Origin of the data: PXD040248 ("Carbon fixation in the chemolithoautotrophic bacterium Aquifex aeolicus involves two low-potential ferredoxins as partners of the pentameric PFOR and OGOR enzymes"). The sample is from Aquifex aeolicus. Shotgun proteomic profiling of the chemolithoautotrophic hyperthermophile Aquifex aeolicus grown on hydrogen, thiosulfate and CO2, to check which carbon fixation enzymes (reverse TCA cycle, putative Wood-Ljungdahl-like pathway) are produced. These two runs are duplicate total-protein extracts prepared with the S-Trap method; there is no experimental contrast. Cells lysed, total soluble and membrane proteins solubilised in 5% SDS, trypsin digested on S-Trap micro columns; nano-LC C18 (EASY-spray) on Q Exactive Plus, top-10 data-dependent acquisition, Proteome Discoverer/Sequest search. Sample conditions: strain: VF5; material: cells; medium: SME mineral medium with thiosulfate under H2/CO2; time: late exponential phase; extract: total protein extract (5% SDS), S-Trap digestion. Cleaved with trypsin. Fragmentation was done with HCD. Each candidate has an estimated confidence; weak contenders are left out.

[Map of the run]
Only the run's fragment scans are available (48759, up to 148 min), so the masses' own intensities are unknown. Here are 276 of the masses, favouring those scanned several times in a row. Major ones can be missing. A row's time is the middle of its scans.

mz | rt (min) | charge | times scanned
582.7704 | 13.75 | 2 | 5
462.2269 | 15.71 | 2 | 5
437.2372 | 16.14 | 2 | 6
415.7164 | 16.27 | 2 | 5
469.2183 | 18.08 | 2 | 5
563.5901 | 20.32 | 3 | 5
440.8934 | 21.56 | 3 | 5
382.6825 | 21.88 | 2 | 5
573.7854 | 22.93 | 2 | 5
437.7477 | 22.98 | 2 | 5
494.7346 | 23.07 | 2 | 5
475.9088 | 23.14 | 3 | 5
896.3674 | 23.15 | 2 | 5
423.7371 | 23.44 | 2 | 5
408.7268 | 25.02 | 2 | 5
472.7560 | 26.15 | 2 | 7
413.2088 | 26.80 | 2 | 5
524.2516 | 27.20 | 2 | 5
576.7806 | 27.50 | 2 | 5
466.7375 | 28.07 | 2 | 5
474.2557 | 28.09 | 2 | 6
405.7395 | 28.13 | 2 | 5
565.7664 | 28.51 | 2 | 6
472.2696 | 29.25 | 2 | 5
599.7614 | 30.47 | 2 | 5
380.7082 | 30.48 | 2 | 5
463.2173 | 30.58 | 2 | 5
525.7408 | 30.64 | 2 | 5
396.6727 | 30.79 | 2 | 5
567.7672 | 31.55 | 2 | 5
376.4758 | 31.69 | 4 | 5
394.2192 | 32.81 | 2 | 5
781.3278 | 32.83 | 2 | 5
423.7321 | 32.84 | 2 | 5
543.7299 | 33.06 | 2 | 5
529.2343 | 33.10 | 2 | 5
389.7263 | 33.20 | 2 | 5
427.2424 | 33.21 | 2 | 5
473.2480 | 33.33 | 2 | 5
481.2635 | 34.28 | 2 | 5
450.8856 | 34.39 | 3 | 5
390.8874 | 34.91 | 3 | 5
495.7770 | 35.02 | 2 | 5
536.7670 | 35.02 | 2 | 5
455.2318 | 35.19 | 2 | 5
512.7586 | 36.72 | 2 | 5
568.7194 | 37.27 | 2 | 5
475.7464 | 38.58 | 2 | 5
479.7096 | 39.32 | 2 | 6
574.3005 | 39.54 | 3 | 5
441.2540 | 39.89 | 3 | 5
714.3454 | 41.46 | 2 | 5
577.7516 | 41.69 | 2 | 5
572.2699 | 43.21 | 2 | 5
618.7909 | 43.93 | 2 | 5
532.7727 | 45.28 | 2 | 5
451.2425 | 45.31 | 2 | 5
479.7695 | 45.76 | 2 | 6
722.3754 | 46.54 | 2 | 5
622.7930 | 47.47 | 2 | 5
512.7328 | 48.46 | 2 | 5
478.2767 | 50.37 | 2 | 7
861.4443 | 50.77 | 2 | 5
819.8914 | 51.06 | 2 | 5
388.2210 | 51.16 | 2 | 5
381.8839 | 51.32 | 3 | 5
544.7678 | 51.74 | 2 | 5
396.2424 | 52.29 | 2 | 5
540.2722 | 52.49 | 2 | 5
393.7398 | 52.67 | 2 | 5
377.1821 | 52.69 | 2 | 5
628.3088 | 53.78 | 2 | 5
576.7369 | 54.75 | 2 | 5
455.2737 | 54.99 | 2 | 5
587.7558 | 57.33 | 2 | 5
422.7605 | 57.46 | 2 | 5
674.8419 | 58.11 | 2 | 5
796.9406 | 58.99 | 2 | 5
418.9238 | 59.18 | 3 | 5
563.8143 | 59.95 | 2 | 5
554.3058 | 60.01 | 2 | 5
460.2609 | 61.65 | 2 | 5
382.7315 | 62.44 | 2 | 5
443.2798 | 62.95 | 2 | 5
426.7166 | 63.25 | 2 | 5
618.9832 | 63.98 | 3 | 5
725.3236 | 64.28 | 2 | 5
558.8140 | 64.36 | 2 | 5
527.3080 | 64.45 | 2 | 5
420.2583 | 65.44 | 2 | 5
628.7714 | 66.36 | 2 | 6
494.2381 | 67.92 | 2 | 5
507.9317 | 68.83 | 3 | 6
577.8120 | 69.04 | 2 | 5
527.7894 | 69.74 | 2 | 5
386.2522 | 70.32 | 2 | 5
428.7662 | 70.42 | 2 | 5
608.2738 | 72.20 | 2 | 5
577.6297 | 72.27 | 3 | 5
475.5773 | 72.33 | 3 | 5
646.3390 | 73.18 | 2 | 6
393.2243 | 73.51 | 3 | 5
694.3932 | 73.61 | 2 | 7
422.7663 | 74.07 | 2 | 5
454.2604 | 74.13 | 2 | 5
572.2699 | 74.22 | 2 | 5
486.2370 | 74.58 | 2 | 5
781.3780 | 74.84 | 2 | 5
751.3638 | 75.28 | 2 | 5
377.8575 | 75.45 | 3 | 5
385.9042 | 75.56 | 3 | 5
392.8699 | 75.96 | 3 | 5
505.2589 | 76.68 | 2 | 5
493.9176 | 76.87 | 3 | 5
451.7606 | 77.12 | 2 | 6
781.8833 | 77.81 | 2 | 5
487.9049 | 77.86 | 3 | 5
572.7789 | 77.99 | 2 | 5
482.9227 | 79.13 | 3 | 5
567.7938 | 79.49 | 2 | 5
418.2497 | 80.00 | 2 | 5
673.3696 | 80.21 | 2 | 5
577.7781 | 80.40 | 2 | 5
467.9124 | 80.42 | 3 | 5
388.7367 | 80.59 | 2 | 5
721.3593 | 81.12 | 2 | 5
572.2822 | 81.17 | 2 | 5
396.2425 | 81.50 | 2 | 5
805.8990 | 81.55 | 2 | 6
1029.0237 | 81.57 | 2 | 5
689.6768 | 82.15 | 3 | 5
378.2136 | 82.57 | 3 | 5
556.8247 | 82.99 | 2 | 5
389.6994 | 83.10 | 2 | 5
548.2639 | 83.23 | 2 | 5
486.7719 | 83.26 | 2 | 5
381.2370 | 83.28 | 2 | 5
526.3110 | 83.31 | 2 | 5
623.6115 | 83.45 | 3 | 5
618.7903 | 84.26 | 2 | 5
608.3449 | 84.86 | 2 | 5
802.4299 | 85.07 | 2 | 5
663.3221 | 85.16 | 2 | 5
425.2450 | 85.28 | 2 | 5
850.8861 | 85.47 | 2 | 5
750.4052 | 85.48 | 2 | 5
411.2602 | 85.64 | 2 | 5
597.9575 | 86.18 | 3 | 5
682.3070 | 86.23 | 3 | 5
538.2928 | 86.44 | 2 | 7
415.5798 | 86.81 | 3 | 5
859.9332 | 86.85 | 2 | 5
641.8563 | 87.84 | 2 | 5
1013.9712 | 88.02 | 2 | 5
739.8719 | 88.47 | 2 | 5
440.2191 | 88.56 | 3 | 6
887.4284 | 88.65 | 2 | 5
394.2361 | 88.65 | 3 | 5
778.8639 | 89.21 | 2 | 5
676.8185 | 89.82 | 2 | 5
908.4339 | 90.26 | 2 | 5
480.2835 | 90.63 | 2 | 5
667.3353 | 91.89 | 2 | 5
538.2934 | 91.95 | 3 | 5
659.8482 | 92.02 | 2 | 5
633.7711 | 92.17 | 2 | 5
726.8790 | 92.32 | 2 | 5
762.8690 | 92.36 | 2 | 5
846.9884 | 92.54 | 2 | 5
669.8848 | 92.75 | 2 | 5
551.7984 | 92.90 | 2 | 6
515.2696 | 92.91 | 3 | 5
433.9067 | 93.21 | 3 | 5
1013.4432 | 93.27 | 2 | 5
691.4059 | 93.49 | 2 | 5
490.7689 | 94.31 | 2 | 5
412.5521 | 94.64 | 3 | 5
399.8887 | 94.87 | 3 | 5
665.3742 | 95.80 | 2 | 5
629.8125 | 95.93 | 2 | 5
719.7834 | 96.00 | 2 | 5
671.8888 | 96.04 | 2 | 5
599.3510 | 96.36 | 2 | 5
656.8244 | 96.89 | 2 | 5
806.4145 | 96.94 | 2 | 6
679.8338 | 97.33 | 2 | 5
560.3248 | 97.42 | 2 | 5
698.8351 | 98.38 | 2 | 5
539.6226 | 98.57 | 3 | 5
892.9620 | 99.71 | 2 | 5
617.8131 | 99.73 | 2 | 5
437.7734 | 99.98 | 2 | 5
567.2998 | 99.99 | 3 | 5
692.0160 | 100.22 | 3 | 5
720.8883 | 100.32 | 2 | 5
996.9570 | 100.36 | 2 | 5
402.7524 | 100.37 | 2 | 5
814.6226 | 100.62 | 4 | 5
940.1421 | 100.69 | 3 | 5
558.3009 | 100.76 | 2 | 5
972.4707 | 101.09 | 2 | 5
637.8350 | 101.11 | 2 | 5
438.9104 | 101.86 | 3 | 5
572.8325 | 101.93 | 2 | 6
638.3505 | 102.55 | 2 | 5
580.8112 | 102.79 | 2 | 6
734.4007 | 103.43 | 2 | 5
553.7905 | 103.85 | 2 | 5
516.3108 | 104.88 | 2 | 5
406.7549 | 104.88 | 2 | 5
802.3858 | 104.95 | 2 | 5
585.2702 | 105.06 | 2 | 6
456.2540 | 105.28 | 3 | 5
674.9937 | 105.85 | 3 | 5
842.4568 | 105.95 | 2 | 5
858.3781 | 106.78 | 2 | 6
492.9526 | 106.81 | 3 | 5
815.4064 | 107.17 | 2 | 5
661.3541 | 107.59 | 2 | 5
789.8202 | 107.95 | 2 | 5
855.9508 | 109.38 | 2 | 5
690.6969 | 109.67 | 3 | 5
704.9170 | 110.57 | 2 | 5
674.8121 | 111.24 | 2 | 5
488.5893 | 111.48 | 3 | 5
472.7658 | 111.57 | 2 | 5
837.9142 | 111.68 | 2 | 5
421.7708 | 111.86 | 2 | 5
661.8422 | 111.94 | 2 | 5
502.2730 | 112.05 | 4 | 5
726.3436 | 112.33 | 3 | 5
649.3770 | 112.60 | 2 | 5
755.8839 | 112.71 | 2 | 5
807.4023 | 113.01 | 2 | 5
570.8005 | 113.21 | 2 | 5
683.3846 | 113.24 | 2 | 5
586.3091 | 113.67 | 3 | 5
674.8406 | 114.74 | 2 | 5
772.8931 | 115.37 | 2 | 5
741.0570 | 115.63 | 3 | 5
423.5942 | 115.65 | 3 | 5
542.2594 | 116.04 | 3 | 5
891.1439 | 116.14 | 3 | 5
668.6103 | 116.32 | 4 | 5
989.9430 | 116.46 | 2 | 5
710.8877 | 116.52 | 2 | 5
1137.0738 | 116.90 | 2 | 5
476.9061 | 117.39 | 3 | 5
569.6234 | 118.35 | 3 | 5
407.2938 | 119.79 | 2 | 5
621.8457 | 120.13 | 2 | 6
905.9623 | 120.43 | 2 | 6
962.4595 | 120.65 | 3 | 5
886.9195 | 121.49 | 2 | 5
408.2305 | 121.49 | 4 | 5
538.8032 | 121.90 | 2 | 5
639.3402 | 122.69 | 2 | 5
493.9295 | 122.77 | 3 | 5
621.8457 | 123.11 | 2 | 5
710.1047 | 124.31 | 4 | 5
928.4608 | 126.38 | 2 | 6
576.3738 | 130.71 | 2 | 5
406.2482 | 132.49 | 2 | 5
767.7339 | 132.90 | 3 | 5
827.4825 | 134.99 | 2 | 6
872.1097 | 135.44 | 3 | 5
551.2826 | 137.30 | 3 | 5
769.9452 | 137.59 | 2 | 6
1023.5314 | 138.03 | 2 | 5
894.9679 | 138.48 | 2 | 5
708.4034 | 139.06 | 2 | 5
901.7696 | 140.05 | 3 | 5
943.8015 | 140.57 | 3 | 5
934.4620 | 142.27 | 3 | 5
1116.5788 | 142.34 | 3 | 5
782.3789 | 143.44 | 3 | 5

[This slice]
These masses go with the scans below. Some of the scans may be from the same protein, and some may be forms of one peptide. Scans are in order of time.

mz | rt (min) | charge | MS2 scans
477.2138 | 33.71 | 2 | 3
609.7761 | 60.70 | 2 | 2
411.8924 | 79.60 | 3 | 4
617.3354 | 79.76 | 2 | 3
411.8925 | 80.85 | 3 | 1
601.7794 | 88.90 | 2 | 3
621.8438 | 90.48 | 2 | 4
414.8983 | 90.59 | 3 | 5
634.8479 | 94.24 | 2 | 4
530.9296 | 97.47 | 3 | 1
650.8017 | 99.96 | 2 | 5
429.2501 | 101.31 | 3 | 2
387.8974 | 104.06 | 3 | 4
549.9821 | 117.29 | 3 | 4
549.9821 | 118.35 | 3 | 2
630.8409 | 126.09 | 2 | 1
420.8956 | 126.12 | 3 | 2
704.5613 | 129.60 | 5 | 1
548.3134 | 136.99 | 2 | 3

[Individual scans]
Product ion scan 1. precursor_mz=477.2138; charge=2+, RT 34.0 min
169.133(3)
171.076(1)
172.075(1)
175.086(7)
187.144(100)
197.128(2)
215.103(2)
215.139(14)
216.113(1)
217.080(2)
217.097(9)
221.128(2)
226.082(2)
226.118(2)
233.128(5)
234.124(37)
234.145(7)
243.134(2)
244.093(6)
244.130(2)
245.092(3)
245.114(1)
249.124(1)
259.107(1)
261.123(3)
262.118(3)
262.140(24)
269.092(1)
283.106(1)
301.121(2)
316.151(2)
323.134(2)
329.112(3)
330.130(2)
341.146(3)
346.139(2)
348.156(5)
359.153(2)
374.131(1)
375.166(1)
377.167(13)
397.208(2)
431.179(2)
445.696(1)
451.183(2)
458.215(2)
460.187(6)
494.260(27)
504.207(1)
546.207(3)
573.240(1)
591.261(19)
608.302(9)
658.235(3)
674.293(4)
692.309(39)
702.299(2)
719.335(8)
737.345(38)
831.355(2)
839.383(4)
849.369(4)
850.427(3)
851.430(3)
Labelled peaks: {"692.309": "y6", "234.124": "a2", "262.140": "y2", "591.261": "y5", "377.167": "y3", "460.187": "b4-H2O", "839.383": "y7", "674.293": "y6-H2O", "245.092": "b2-NH3", "262.118": "b2", "316.151": "TDV internal", "244.130": "y2-H2O", "330.130": "DVD internal", "431.179": "TDVD internal", "359.153": "y3-H2O", "346.139": "b3-NH3", "245.114": "y2-NH3"}
Putative peptide: NFTDVDDK, probability 99%
Protein: Cysteine--tRNA ligase (cysS, O67163)
Further peaks fit a co-eluting peptide: TIENPYSK [z=2] - b2 215.139, y2 234.145, y3 397.208, y4 494.260, y5 608.302, y6 737.345, y7 850.427

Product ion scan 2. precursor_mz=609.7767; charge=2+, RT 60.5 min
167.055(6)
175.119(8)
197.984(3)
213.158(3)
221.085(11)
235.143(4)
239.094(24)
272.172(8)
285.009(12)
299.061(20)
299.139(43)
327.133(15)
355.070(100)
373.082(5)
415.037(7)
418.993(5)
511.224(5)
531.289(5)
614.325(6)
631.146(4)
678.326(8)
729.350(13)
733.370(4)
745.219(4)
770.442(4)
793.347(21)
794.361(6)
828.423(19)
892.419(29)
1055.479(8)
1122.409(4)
Labelled peaks: {"299.139": "a2", "892.419": "y7", "793.347": "y6", "828.423": "y7-CH4SO", "327.133": "b2", "729.350": "y6-CH4SO", "678.326": "y5", "1055.479": "y8", "175.119": "y1", "614.325": "y5-CH4SO", "531.289": "y4"}
Putative peptide: YYVDM[+15.9949]ENIR, probability 99%
Protein: Cysteine--tRNA ligase (cysS, O67163)

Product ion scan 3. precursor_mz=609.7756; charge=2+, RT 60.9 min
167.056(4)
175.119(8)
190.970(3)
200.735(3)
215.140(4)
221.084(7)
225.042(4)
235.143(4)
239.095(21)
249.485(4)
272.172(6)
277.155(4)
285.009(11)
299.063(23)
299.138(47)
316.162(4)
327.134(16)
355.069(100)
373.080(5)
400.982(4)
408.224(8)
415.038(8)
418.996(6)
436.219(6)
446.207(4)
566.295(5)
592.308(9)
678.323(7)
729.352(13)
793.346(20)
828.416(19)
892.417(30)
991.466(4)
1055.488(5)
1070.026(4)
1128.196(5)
The same precursor as scan 2 and at about the same time. The peaks in common include that scan's b2, y1, y5, y6, y7 and y8.
Labelled peaks: {"299.138": "a2", "892.417": "y7", "793.346": "y6", "828.416": "y7-CH4SO", "327.134": "b2", "729.352": "y6-CH4SO", "175.119": "y1", "678.323": "y5", "1055.488": "y8"}
Putative peptide: YYVDM[+15.9949]ENIR, probability 99%
Protein: Cysteine--tRNA ligase (cysS, O67163)

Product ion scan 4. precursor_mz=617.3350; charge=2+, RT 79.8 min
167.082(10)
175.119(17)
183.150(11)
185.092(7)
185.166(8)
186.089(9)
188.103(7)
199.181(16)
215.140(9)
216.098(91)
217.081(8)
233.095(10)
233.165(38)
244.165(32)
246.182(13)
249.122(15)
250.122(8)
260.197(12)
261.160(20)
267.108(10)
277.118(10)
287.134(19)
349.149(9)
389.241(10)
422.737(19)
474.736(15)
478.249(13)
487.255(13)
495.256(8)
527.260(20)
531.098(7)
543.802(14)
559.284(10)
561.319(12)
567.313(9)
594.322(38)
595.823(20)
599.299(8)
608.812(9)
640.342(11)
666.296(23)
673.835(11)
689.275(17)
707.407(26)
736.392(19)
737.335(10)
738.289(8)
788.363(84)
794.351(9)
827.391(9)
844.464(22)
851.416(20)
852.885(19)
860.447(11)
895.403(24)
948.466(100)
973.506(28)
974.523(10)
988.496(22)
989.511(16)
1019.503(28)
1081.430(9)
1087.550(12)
Labelled peaks: {"594.322": "y5", "233.165": "a2", "973.506": "y8", "707.407": "y6", "844.464": "y7", "988.496": "b8", "261.160": "b2", "527.260": "b4", "422.737": "y7^2", "543.802": "y9^2", "487.255": "y8^2", "478.249": "y8-H2O^2", "246.182": "y2", "1087.550": "b9", "640.342": "b5", "349.149": "GYQ internal", "608.812": "prec-NH3^2"}
Putative peptide: FLEHLGYQVK, probability 99%
Protein: Cysteine--tRNA ligase (cysS, O67163)

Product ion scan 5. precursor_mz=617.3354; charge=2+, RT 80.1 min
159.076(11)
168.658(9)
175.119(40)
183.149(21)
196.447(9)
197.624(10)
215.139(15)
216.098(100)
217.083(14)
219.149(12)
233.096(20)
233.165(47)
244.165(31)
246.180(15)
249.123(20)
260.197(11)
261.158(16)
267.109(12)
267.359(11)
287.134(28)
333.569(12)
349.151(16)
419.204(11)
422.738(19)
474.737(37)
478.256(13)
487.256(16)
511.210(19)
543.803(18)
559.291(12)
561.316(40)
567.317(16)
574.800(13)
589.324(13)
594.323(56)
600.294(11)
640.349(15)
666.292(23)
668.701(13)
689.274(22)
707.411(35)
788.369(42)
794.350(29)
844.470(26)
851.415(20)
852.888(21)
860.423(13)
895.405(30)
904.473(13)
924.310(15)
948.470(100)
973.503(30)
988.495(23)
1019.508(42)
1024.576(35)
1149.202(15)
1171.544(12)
Same precursor as scan 4 and at about the same time. Shared peaks include scan 4's y2, y5, y6, y7, y7^2, y8, y8^2 and y9^2.
Labelled peaks: {"594.323": "y5", "233.165": "a2", "707.411": "y6", "973.503": "y8", "844.470": "y7", "988.495": "b8", "422.738": "y7^2", "543.803": "y9^2", "487.256": "y8^2", "261.158": "b2", "349.151": "GYQ internal", "246.180": "y2", "640.349": "b5", "860.423": "b7", "478.256": "y8-H2O^2"}
Putative peptide: FLEHLGYQVK, probability 99%
Protein: Cysteine--tRNA ligase (cysS, O67163)

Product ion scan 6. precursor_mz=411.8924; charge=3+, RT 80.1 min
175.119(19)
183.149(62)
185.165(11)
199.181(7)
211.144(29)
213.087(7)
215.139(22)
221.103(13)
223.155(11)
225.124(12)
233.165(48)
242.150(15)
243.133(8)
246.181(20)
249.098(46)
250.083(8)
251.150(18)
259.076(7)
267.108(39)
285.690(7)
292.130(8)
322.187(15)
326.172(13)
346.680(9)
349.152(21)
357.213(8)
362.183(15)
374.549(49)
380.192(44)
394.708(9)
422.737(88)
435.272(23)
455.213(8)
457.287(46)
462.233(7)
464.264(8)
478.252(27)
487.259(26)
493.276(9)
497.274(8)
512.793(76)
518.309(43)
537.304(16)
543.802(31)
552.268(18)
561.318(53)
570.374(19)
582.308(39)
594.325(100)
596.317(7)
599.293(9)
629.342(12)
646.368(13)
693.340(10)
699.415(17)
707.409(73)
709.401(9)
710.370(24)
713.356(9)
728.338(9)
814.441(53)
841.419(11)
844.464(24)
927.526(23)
Same neutral mass as scan 4, in a different charge state and at about the same time. Shared peaks include scan 4's y2, y5, y6, y7, y7^2, y8^2 and y9^2.
Labelled peaks: {"594.325": "y5", "422.737": "y7^2", "707.409": "y6", "233.165": "a2", "380.192": "LEH internal", "543.802": "y9^2", "478.252": "y8-H2O^2", "487.259": "y8^2", "844.464": "y7", "349.152": "GYQ internal", "246.181": "y2", "537.304": "y4", "362.183": "LEH-H2O internal", "493.276": "LEHL internal", "357.213": "y3-NH3", "462.233": "LGYQ internal"}
Putative peptide: FLEHLGYQVK, probability 99%
Protein: Cysteine--tRNA ligase (cysS, O67163)
Further peaks fit a co-eluting peptide: LPPLDELGRPK [z=3] - b2 211.144, y4 457.287, y5 570.374, y6 699.415, y7 814.441, y8 927.526

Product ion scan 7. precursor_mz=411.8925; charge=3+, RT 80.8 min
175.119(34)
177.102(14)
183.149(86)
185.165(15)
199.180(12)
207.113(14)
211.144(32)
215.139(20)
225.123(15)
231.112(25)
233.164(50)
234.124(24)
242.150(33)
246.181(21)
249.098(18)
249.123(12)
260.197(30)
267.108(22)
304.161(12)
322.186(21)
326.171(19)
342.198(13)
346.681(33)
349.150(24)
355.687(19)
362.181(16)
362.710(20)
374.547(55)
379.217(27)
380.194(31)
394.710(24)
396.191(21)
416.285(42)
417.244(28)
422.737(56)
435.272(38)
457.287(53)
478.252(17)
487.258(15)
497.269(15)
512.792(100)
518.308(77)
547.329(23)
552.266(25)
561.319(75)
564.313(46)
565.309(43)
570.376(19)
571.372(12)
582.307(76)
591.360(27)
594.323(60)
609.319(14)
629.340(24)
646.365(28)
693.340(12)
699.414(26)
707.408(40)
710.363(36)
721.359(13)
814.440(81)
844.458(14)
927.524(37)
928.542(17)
Same neutral mass as scan 4, at another charge. Recurring here: that scan's y2, y5, y6, y7^2 and y8^2.
Labelled peaks: {"594.323": "y5", "422.737": "y7^2", "233.164": "a2", "707.408": "y6", "246.181": "y2", "478.252": "y8-H2O^2", "487.258": "y8^2"}
Putative peptide: FLEHLGYQVK, probability 90%
Protein: Cysteine--tRNA ligase (cysS, O67163)
Further peaks fit a co-eluting peptide: LPPLDELGRPK [z=3] - b2 211.144, y4 457.287, y6 699.414, y7 814.440, y8 927.524

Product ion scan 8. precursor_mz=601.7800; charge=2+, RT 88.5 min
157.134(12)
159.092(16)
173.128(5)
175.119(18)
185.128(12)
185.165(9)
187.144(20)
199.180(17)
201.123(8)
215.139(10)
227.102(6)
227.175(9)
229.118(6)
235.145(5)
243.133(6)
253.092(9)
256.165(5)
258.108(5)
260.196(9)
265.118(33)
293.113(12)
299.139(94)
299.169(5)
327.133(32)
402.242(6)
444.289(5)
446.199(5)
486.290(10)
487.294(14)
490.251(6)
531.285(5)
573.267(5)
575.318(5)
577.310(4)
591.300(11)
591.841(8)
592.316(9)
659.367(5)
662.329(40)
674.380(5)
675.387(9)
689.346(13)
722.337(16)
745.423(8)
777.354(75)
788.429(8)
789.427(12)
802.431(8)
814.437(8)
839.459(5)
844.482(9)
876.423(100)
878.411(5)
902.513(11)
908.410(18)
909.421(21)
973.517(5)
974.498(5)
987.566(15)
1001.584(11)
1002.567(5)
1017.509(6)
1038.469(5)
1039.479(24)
Compared with scan 3, the neutral mass is about 15.99 Da lighter. Shared peaks include scan 3's b2 and y1. Moved by the same mass: that scan's y5 to 662.329, y6 to 777.354, y7 to 876.423, y8 to 1039.479.
Labelled peaks: {"876.423": "y7", "299.139": "a2", "777.354": "y6", "662.329": "y5", "327.133": "b2", "1039.479": "y8", "175.119": "y1", "402.242": "y3", "531.285": "y4"}
Putative peptide: YYVDMENIR, probability 99%
Protein: Cysteine--tRNA ligase (cysS, O67163)

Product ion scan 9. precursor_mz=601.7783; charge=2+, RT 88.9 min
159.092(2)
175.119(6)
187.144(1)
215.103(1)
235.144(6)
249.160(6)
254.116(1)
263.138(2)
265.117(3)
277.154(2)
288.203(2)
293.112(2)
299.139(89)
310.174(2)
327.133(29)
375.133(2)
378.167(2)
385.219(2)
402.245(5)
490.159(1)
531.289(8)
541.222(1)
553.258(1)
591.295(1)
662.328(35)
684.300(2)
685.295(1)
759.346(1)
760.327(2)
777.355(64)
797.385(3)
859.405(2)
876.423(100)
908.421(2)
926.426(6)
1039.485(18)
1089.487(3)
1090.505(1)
Same precursor as scan 8 and at about the same time. The peaks in common include that scan's b2, y1, y3, y4, y5, y6, y7 and y8.
Labelled peaks: {"876.423": "y7", "299.139": "a2", "777.355": "y6", "662.328": "y5", "327.133": "b2", "1039.485": "y8", "531.289": "y4", "175.119": "y1", "235.144": "YV-CO internal", "402.245": "y3", "288.203": "y2", "263.138": "YV internal", "859.405": "y7-NH3", "385.219": "y3-NH3", "378.167": "YVD internal", "760.327": "y6-NH3", "375.133": "MEN internal", "215.103": "VD internal", "490.159": "DMEN internal", "759.346": "y6-H2O"}
Putative peptide: YYVDMENIR, probability 99%
Protein: Cysteine--tRNA ligase (cysS, O67163)

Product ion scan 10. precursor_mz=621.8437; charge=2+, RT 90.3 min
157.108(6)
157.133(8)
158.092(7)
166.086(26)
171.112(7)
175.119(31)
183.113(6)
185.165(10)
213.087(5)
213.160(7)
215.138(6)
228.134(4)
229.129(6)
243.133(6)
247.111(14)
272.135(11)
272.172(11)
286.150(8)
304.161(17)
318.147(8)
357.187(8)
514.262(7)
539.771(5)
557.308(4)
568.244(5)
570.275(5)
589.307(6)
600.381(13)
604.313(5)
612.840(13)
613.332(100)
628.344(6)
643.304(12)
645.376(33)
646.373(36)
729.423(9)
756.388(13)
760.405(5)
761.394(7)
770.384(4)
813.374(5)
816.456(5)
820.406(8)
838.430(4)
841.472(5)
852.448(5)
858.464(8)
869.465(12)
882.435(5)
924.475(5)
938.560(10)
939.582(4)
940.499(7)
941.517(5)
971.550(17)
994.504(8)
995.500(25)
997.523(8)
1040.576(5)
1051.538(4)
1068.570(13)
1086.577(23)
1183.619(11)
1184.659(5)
Labelled peaks: {"613.332": "prec-NH3^2", "175.119": "y1", "1086.577": "y10", "971.550": "y9", "600.381": "y6", "612.840": "prec-H2O^2", "756.388": "b6", "1068.570": "b10", "869.465": "b7", "643.304": "b5", "272.135": "b2", "729.423": "y7", "286.150": "y3-NH3", "357.187": "y4-NH3", "858.464": "y8", "997.523": "b9", "940.499": "b8", "158.092": "y1-NH3", "514.262": "b4", "229.129": "y2-NH3", "157.108": "y1-H2O", "215.138": "IE-CO internal", "243.133": "IE internal", "1040.576": "a10", "841.472": "a7", "852.448": "b7-NH3", "1051.538": "b10-NH3"}
Putative peptide: RDIEELIAGAR, probability 99%
Protein: Cysteine--tRNA ligase (cysS, O67163)

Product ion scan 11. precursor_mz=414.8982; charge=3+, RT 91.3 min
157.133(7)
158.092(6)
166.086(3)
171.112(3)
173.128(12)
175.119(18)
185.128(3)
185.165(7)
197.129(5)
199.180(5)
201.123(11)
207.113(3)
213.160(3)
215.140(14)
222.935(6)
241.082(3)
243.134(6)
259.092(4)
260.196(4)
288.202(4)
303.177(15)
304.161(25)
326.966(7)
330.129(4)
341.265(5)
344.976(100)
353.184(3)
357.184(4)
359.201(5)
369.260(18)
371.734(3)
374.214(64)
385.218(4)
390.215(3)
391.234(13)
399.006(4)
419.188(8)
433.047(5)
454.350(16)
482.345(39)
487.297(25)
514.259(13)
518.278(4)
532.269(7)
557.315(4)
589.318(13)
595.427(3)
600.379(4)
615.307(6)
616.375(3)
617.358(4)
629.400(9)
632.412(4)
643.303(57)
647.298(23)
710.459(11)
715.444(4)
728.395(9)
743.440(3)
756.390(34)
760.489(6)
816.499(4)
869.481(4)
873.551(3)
The same neutral mass as scan 10, in a different charge state. Shared peaks include that scan's b4, b5, b6, b7, y1 and y6.
Labelled peaks: {"374.214": "y4", "643.303": "b5", "756.390": "b6", "487.297": "y5", "175.119": "y1", "303.177": "y3", "514.259": "b4", "728.395": "a6", "615.307": "a5", "158.092": "y1-NH3", "385.218": "b3", "600.379": "y6", "869.481": "b7", "357.184": "y4-NH3"}
Putative peptide: RDIEELIAGAR, probability 99%
Protein: Cysteine--tRNA ligase (cysS, O67163)

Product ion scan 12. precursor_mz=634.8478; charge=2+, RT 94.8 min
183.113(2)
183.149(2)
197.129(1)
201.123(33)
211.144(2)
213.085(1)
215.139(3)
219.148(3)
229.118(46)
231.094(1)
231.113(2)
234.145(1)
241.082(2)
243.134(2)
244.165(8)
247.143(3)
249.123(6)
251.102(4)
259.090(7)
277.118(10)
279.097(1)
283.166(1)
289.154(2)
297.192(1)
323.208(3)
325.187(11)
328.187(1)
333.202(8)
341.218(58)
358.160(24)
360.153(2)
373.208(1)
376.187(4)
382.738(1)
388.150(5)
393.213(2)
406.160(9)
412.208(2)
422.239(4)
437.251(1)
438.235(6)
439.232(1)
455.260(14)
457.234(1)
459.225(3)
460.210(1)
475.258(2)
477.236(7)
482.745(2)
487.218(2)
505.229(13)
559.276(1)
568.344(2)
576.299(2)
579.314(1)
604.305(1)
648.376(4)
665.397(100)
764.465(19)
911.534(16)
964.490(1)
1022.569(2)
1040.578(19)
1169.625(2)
Labelled peaks: {"665.397": "y6", "341.218": "y3", "229.118": "b2", "201.123": "a2", "358.160": "b3", "1040.578": "y9", "764.465": "y7", "911.534": "y8", "455.260": "y4", "505.229": "b4", "325.187": "PIN internal", "277.118": "EF internal", "406.160": "EEF internal", "333.202": "y6^2", "244.165": "y2", "477.236": "a4", "259.090": "EE internal", "438.235": "y4-NH3", "249.123": "EF-CO internal", "388.150": "EEF-H2O internal", "376.187": "EFV internal", "422.239": "PINP internal", "648.376": "y6-NH3", "247.143": "FV internal", "323.208": "y3-H2O", "219.148": "FV-CO internal", "487.218": "b4-H2O", "1169.625": "y10", "568.344": "y5", "1022.569": "y9-H2O", "183.149": "PI-CO internal", "241.082": "EE-H2O internal", "211.144": "PI internal", "382.738": "y7^2", "437.251": "y4-H2O", "197.129": "VP internal"}
Putative peptide: VEEFVPINPPK, probability 99%
Protein: Cysteine--tRNA ligase (cysS, O67163)

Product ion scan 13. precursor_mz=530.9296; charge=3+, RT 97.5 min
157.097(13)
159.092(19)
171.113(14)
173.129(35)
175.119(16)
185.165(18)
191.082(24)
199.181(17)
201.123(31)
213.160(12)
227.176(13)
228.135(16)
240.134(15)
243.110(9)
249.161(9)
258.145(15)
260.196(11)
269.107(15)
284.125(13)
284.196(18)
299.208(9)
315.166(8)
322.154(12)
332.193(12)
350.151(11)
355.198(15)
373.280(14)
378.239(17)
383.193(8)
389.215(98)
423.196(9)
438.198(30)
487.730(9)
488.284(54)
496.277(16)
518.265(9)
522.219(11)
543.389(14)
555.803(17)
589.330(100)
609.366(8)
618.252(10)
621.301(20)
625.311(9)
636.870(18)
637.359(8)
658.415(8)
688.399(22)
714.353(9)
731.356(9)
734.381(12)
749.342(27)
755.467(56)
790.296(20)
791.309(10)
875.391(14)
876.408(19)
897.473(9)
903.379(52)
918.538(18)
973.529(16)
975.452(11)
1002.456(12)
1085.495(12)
Labelled peaks: {"589.330": "y6", "389.215": "y4", "488.284": "y5", "903.379": "b7", "173.129": "VT-CO internal", "201.123": "VT internal", "688.399": "y7", "621.301": "b11-H2O^2", "790.296": "b6", "159.092": "imm W", "185.165": "LV-CO internal", "555.803": "y11^2", "973.529": "y10", "269.107": "MH internal", "258.145": "y2-NH3", "171.113": "GL internal", "875.391": "a7", "157.097": "VG internal", "213.160": "LV internal", "322.154": "a2", "332.193": "y3", "1085.495": "b9-H2O", "1002.456": "b8", "350.151": "b2", "618.252": "b4", "423.196": "HN[+0.9840]GL internal", "243.110": "GGQ internal", "714.353": "y13^2", "315.166": "y3-NH3"}
Putative peptide: YWMHN[+0.9840]GLVTVGGQK, probability 98%
Protein: Cysteine--tRNA ligase (cysS, O67163)

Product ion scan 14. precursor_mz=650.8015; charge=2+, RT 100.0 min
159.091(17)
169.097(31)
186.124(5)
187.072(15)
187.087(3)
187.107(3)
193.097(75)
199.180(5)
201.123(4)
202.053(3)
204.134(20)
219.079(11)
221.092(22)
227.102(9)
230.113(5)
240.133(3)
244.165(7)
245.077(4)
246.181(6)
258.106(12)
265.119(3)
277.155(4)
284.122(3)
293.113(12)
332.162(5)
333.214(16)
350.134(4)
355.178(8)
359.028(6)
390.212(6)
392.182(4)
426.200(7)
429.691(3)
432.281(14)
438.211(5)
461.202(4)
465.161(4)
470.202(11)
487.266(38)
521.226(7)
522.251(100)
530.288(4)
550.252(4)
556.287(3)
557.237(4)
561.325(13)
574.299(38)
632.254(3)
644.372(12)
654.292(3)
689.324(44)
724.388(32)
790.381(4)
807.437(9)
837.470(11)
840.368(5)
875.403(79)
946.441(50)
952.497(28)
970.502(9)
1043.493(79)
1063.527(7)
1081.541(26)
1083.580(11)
Labelled peaks: {"522.251": "y9^2", "1043.493": "y9", "875.403": "y7", "946.441": "y8", "689.324": "y6", "574.299": "y5", "487.266": "y4", "169.097": "PA internal", "204.134": "y2", "159.091": "imm W", "187.072": "GE internal", "258.106": "b3", "470.202": "PAWD internal", "227.102": "EP internal", "355.178": "PAW internal", "426.200": "b5", "390.212": "y3", "230.113": "a3", "186.124": "y2-H2O", "557.237": "PAWDS internal", "556.287": "y5-H2O", "187.107": "y2-NH3", "284.122": "GEP internal", "654.292": "PAWDSP internal", "429.691": "y7-NH3^2"}
Putative peptide: AGEPAWDSPWGK, probability 99%
Protein: Cysteine--tRNA ligase (cysS, O67163)

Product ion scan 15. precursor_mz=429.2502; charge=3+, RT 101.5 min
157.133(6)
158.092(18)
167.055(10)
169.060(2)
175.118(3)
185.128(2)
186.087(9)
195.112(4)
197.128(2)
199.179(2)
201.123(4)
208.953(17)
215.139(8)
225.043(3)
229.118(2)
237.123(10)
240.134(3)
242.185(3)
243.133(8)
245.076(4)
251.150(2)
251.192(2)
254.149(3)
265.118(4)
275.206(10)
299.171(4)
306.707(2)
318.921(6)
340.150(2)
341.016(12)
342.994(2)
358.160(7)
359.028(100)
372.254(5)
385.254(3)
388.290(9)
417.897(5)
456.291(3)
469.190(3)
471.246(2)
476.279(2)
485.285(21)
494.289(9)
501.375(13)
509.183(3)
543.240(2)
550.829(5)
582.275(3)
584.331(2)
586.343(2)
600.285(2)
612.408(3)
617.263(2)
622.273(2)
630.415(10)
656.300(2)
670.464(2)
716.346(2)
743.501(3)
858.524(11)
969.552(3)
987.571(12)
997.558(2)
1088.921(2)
Labelled peaks: {"485.285": "y8-H2O^2", "158.092": "a2", "501.375": "y4", "987.571": "y8", "858.524": "y7", "630.415": "y5", "275.206": "y2", "494.289": "y8^2", "388.290": "y3", "186.087": "b2", "358.160": "IED internal", "550.829": "y9^2", "372.254": "y6^2", "299.171": "b3", "743.501": "y6", "969.552": "y8-H2O", "612.408": "y5-H2O", "471.246": "IEDL internal", "586.343": "y10^2", "340.150": "IED-H2O internal", "169.060": "b2-NH3", "251.192": "y4^2", "543.240": "b5", "306.707": "y5-H2O^2"}
Putative peptide: NAIEDLELLKK, probability 99%
Protein: Cysteine--tRNA ligase (cysS, O67163)

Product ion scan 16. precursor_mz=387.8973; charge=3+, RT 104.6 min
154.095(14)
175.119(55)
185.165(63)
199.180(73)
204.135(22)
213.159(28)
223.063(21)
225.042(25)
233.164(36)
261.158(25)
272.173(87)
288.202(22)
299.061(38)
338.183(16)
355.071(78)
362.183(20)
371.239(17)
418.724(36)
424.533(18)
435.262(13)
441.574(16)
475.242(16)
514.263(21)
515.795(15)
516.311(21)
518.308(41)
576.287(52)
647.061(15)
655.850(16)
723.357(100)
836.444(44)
Labelled peaks: {"723.357": "y5", "199.180": "a2", "185.165": "LV-CO internal", "175.119": "y1", "576.287": "y4", "836.444": "y6", "233.164": "LF-CO internal", "418.724": "y6^2", "213.159": "LV internal", "261.158": "LF internal", "362.183": "y5^2", "338.183": "y2", "475.242": "y3", "515.795": "y8-H2O^2"}
Putative peptide: LLVLFTHYR, probability 99%
Protein: Cysteine--tRNA ligase (cysS, O67163)

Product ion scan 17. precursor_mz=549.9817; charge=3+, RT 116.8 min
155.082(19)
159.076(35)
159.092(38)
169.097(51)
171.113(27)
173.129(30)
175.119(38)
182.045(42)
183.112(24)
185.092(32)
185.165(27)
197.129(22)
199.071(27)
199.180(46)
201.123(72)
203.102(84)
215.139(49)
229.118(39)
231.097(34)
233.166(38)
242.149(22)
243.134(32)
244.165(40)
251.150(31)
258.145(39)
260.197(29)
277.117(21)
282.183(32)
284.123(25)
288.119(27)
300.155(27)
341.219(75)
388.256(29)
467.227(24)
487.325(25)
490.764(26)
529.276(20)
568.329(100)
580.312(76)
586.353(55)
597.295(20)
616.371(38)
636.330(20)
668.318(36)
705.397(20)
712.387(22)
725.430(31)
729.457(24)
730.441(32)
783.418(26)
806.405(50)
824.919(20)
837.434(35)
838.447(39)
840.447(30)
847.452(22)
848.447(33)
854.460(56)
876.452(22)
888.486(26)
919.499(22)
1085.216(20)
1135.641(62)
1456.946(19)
Labelled peaks: {"580.312": "b5", "341.219": "VIQ internal", "201.123": "b2", "806.405": "b7", "244.165": "y4^2", "258.145": "y2-NH3", "616.371": "y5", "173.129": "a2", "388.256": "y3", "487.325": "y4", "467.227": "b4", "729.457": "y6", "183.112": "b2-H2O", "919.499": "b8"}
Putative peptide: VTEHIPEIIEVIQK, probability 99%
Protein: Cysteine--tRNA ligase (cysS, O67163)

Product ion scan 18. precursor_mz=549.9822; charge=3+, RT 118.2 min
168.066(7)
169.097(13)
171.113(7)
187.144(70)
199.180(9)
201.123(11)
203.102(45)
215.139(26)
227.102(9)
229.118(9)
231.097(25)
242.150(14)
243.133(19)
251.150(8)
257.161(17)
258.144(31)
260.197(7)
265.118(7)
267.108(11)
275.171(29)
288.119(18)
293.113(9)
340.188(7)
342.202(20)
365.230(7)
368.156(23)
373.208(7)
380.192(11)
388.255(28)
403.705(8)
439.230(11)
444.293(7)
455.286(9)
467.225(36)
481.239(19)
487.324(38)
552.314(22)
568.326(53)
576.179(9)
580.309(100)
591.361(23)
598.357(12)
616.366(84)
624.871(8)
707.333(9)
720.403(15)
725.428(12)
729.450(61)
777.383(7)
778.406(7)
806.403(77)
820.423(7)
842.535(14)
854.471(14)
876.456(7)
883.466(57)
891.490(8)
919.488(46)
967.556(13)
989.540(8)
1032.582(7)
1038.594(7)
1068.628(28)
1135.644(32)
The same precursor as scan 17. Recurring here: scan 17's b4, b5, b7, b8, y3, y4, y5 and y6.
Labelled peaks: {"580.309": "b5", "616.366": "y5", "806.403": "b7", "729.450": "y6", "919.488": "b8", "203.102": "TE-CO internal", "487.324": "y4", "467.225": "b4", "258.144": "y2-NH3", "275.171": "y2", "388.255": "y3", "1068.628": "y9", "215.139": "EI-CO internal", "231.097": "TE internal", "591.361": "y10^2", "368.156": "TEH internal", "552.314": "a5", "342.202": "IEV internal", "243.133": "EI internal", "481.239": "TEHI internal", "257.161": "y2-H2O", "842.535": "y7", "242.150": "IQ internal", "598.357": "y5-H2O", "439.230": "a4", "267.108": "EH internal", "201.123": "b2", "380.192": "EHI internal", "227.102": "PE internal", "229.118": "EV internal", "455.286": "IIEV internal", "403.705": "b7^2", "891.490": "a8", "251.150": "HI internal", "365.230": "y6^2", "778.406": "a7", "340.188": "IPE internal"}
Putative peptide: VTEHIPEIIEVIQK, probability 99%
Protein: Cysteine--tRNA ligase (cysS, O67163)

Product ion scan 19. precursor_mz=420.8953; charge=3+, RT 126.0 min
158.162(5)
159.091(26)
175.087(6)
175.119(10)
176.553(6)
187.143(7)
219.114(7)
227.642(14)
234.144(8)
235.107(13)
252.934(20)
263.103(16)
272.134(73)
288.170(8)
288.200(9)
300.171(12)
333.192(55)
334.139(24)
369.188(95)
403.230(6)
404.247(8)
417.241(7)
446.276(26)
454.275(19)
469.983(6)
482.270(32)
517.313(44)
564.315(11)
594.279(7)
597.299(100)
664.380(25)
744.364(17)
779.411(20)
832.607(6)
Labelled peaks: {"597.299": "b5", "369.188": "b3", "272.134": "b2", "333.192": "y2", "517.313": "y4", "482.270": "b4", "159.091": "imm W", "446.276": "y3", "664.380": "y5", "334.139": "DFA internal", "779.411": "y6", "454.275": "a4", "744.364": "b6", "263.103": "DF internal", "235.107": "DF-CO internal", "300.171": "LW internal", "219.114": "FA internal"}
Putative peptide: RDPLDFALWK, probability 99%
Protein: Cysteine--tRNA ligase (cysS, O67163)

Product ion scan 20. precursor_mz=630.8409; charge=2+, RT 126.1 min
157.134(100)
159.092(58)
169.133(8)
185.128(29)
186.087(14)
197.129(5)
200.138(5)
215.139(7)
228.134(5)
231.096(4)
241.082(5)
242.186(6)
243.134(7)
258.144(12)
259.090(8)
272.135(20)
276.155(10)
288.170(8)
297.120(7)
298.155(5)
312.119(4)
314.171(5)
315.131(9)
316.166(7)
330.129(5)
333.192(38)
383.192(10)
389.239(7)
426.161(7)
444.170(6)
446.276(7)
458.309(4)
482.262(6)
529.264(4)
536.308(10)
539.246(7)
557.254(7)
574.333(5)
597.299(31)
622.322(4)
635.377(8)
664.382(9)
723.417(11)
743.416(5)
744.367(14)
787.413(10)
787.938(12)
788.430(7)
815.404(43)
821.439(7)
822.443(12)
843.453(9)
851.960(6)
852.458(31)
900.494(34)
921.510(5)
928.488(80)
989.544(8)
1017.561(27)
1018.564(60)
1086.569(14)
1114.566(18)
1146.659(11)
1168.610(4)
The same neutral mass as scan 19, in a different charge state and at about the same time. Recurring here: that scan's b2, b5, b6, y2, y3 and y5.
Labelled peaks: {"928.488": "b8", "159.092": "imm W", "815.404": "b7", "333.192": "y2", "900.494": "a8", "597.299": "b5", "272.135": "b2", "1114.566": "b9", "744.367": "b6", "1086.569": "y9-H2O", "787.413": "a7", "664.382": "y5", "989.544": "y8", "446.276": "y3", "316.166": "y2-NH3", "622.322": "prec-NH3^2"}
Putative peptide: RDPLDFALWK, probability 99%
Protein: Cysteine--tRNA ligase (cysS, O67163)
Further peaks fit a co-eluting peptide: ALEEANLKPVADVFLEK [z=3] - b2 185.128, y2 276.155, b3 314.171, y3 389.239, y4 536.308, y5 635.377, y7 821.439, y9 1017.561

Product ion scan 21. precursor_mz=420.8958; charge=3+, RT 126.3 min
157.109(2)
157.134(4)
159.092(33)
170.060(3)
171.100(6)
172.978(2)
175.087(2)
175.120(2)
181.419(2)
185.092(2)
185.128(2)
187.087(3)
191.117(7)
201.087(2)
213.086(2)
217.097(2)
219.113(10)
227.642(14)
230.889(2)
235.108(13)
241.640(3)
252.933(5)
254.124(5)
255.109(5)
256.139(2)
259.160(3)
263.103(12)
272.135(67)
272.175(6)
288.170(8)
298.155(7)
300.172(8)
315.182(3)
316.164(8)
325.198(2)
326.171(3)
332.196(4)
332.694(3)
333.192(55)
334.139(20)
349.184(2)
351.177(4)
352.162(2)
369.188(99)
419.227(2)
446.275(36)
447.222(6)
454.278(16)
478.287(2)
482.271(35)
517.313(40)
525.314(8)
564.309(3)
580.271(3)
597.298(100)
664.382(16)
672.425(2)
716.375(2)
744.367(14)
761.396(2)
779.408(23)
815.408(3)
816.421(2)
Same precursor as scan 19 and at about the same time. The peaks in common include that scan's b4, b5, b6, y2, y3, y4, y5 and y6.
Labelled peaks: {"597.298": "b5", "369.188": "b3", "272.135": "b2", "333.192": "y2", "517.313": "y4", "446.275": "y3", "482.271": "b4", "159.092": "imm W", "779.408": "y6", "334.139": "DFA internal", "664.382": "y5", "454.278": "a4", "744.367": "b6", "235.108": "DF-CO internal", "263.103": "DF internal", "219.113": "FA internal", "316.164": "y2-NH3", "300.172": "LW internal", "191.117": "FA-CO internal", "447.222": "LDFA internal", "272.175": "LW-CO internal", "254.124": "b2-H2O", "255.109": "b2-NH3", "332.196": "FAL internal", "157.134": "AL-CO internal", "351.177": "b3-H2O", "815.408": "b7", "259.160": "y4^2", "241.640": "b4^2", "580.271": "b5-NH3", "315.182": "y2-H2O", "326.171": "DPL internal", "332.694": "y5^2", "185.092": "DP-CO internal", "185.128": "AL internal", "352.162": "b3-NH3", "761.396": "y6-H2O", "716.375": "a6", "213.086": "DP internal"}
Putative peptide: RDPLDFALWK, probability 99%
Protein: Cysteine--tRNA ligase (cysS, O67163)

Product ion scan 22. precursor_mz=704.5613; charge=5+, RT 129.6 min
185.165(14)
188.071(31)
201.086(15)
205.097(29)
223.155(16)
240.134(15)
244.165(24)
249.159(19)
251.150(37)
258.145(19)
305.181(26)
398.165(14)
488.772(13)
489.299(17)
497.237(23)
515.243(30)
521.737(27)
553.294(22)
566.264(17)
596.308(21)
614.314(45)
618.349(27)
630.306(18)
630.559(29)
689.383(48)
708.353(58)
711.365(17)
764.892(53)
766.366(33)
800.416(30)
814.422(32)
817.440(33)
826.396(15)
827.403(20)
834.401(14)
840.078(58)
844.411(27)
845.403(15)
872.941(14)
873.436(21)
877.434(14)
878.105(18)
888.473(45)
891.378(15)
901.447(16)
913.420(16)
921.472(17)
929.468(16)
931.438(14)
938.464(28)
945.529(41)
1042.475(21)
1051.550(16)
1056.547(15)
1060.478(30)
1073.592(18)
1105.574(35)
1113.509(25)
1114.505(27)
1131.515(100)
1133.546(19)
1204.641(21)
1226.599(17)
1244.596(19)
Labelled peaks: {"840.078": "b23^3", "708.353": "b14^2", "764.892": "b15^2", "689.383": "y7", "888.473": "y9", "614.314": "y12-NH3^2", "251.150": "b2", "766.366": "b7", "817.440": "y8", "814.422": "b16^2", "800.416": "y8-NH3", "618.349": "y6", "305.181": "y3", "873.436": "y16^2 M+1", "489.299": "y5", "901.447": "b25^3", "223.155": "a2", "872.941": "y16^2"}
Putative peptide: HLGETIDIHGGGLDLVFPHHENEIAQAEAITGK, probability 90%
Protein: Cysteine--tRNA ligase (cysS, O67163)

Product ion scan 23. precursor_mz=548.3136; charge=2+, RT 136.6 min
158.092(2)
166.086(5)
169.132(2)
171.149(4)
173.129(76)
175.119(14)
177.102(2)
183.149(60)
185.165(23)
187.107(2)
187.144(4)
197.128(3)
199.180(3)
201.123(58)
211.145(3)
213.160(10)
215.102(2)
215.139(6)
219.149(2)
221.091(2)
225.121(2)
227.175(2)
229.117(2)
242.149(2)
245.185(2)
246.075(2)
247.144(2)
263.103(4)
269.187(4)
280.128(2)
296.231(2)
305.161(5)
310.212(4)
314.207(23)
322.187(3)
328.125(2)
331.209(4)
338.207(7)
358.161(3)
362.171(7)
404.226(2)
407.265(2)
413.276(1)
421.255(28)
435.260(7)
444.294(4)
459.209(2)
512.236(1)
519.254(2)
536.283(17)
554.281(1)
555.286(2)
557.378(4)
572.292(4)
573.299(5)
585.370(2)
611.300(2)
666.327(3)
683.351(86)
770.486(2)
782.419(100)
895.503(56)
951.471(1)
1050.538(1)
Labelled peaks: {"782.419": "y6", "683.351": "y5", "173.129": "a2", "201.123": "b2", "895.503": "y7", "421.255": "y3", "185.165": "IV-CO internal", "314.207": "b3", "536.283": "y4", "175.119": "y1", "213.160": "IV internal", "362.171": "VFD internal", "305.161": "y2-NH3", "263.103": "FD internal", "199.180": "LI-CO internal", "322.187": "y2", "666.327": "y5-NH3", "519.254": "y4-NH3", "247.144": "VF internal", "227.175": "LI internal", "404.226": "y3-NH3", "187.107": "DV-CO internal", "215.102": "DV internal", "158.092": "y1-NH3", "219.149": "VF-CO internal", "413.276": "b4"}
Putative peptide: SLIVFDVFR, probability 99%
Protein: Cysteine--tRNA ligase (cysS, O67163)

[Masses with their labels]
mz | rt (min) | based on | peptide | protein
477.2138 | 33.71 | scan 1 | NFTDVDDK | cysS
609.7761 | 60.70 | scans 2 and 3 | YYVDM[+15.9949]ENIR | cysS
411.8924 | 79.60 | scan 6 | FLEHLGYQVK | cysS
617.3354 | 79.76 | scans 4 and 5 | FLEHLGYQVK | cysS
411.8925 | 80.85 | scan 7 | FLEHLGYQVK | cysS
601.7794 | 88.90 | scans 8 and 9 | YYVDMENIR | cysS
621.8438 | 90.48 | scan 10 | RDIEELIAGAR | cysS
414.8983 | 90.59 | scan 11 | RDIEELIAGAR | cysS
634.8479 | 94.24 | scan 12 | VEEFVPINPPK | cysS
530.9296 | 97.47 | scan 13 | YWMHN[+0.9840]GLVTVGGQK | cysS
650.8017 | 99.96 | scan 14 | AGEPAWDSPWGK | cysS
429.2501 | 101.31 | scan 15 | NAIEDLELLKK | cysS
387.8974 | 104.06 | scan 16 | LLVLFTHYR | cysS
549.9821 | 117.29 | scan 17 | VTEHIPEIIEVIQK | cysS
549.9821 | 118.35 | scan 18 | VTEHIPEIIEVIQK | cysS
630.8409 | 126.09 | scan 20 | RDPLDFALWK | cysS
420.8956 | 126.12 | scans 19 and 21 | RDPLDFALWK | cysS
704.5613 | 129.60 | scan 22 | HLGETIDIHGGGLDLVFPHHENEIAQAEAITGK | cysS
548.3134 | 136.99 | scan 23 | SLIVFDVFR | cysS

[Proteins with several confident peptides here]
- Scans 1, 2, 3, 4, 5, 6, 7, 8, 9, 10, 11, 12, 13, 14, 15, 16, 17, 18, 19, 20, 21, 22 and 23: 13 peptides of Cysteine--tRNA ligase (cysS, O67163). These scans cover residues 13-23, 44-52, 54-63, 67-74, 97-105, 115-128, 158-168, 176-185, 189-200, 216-248, 253-266, 291-299 and 321-331 of its 495 residues.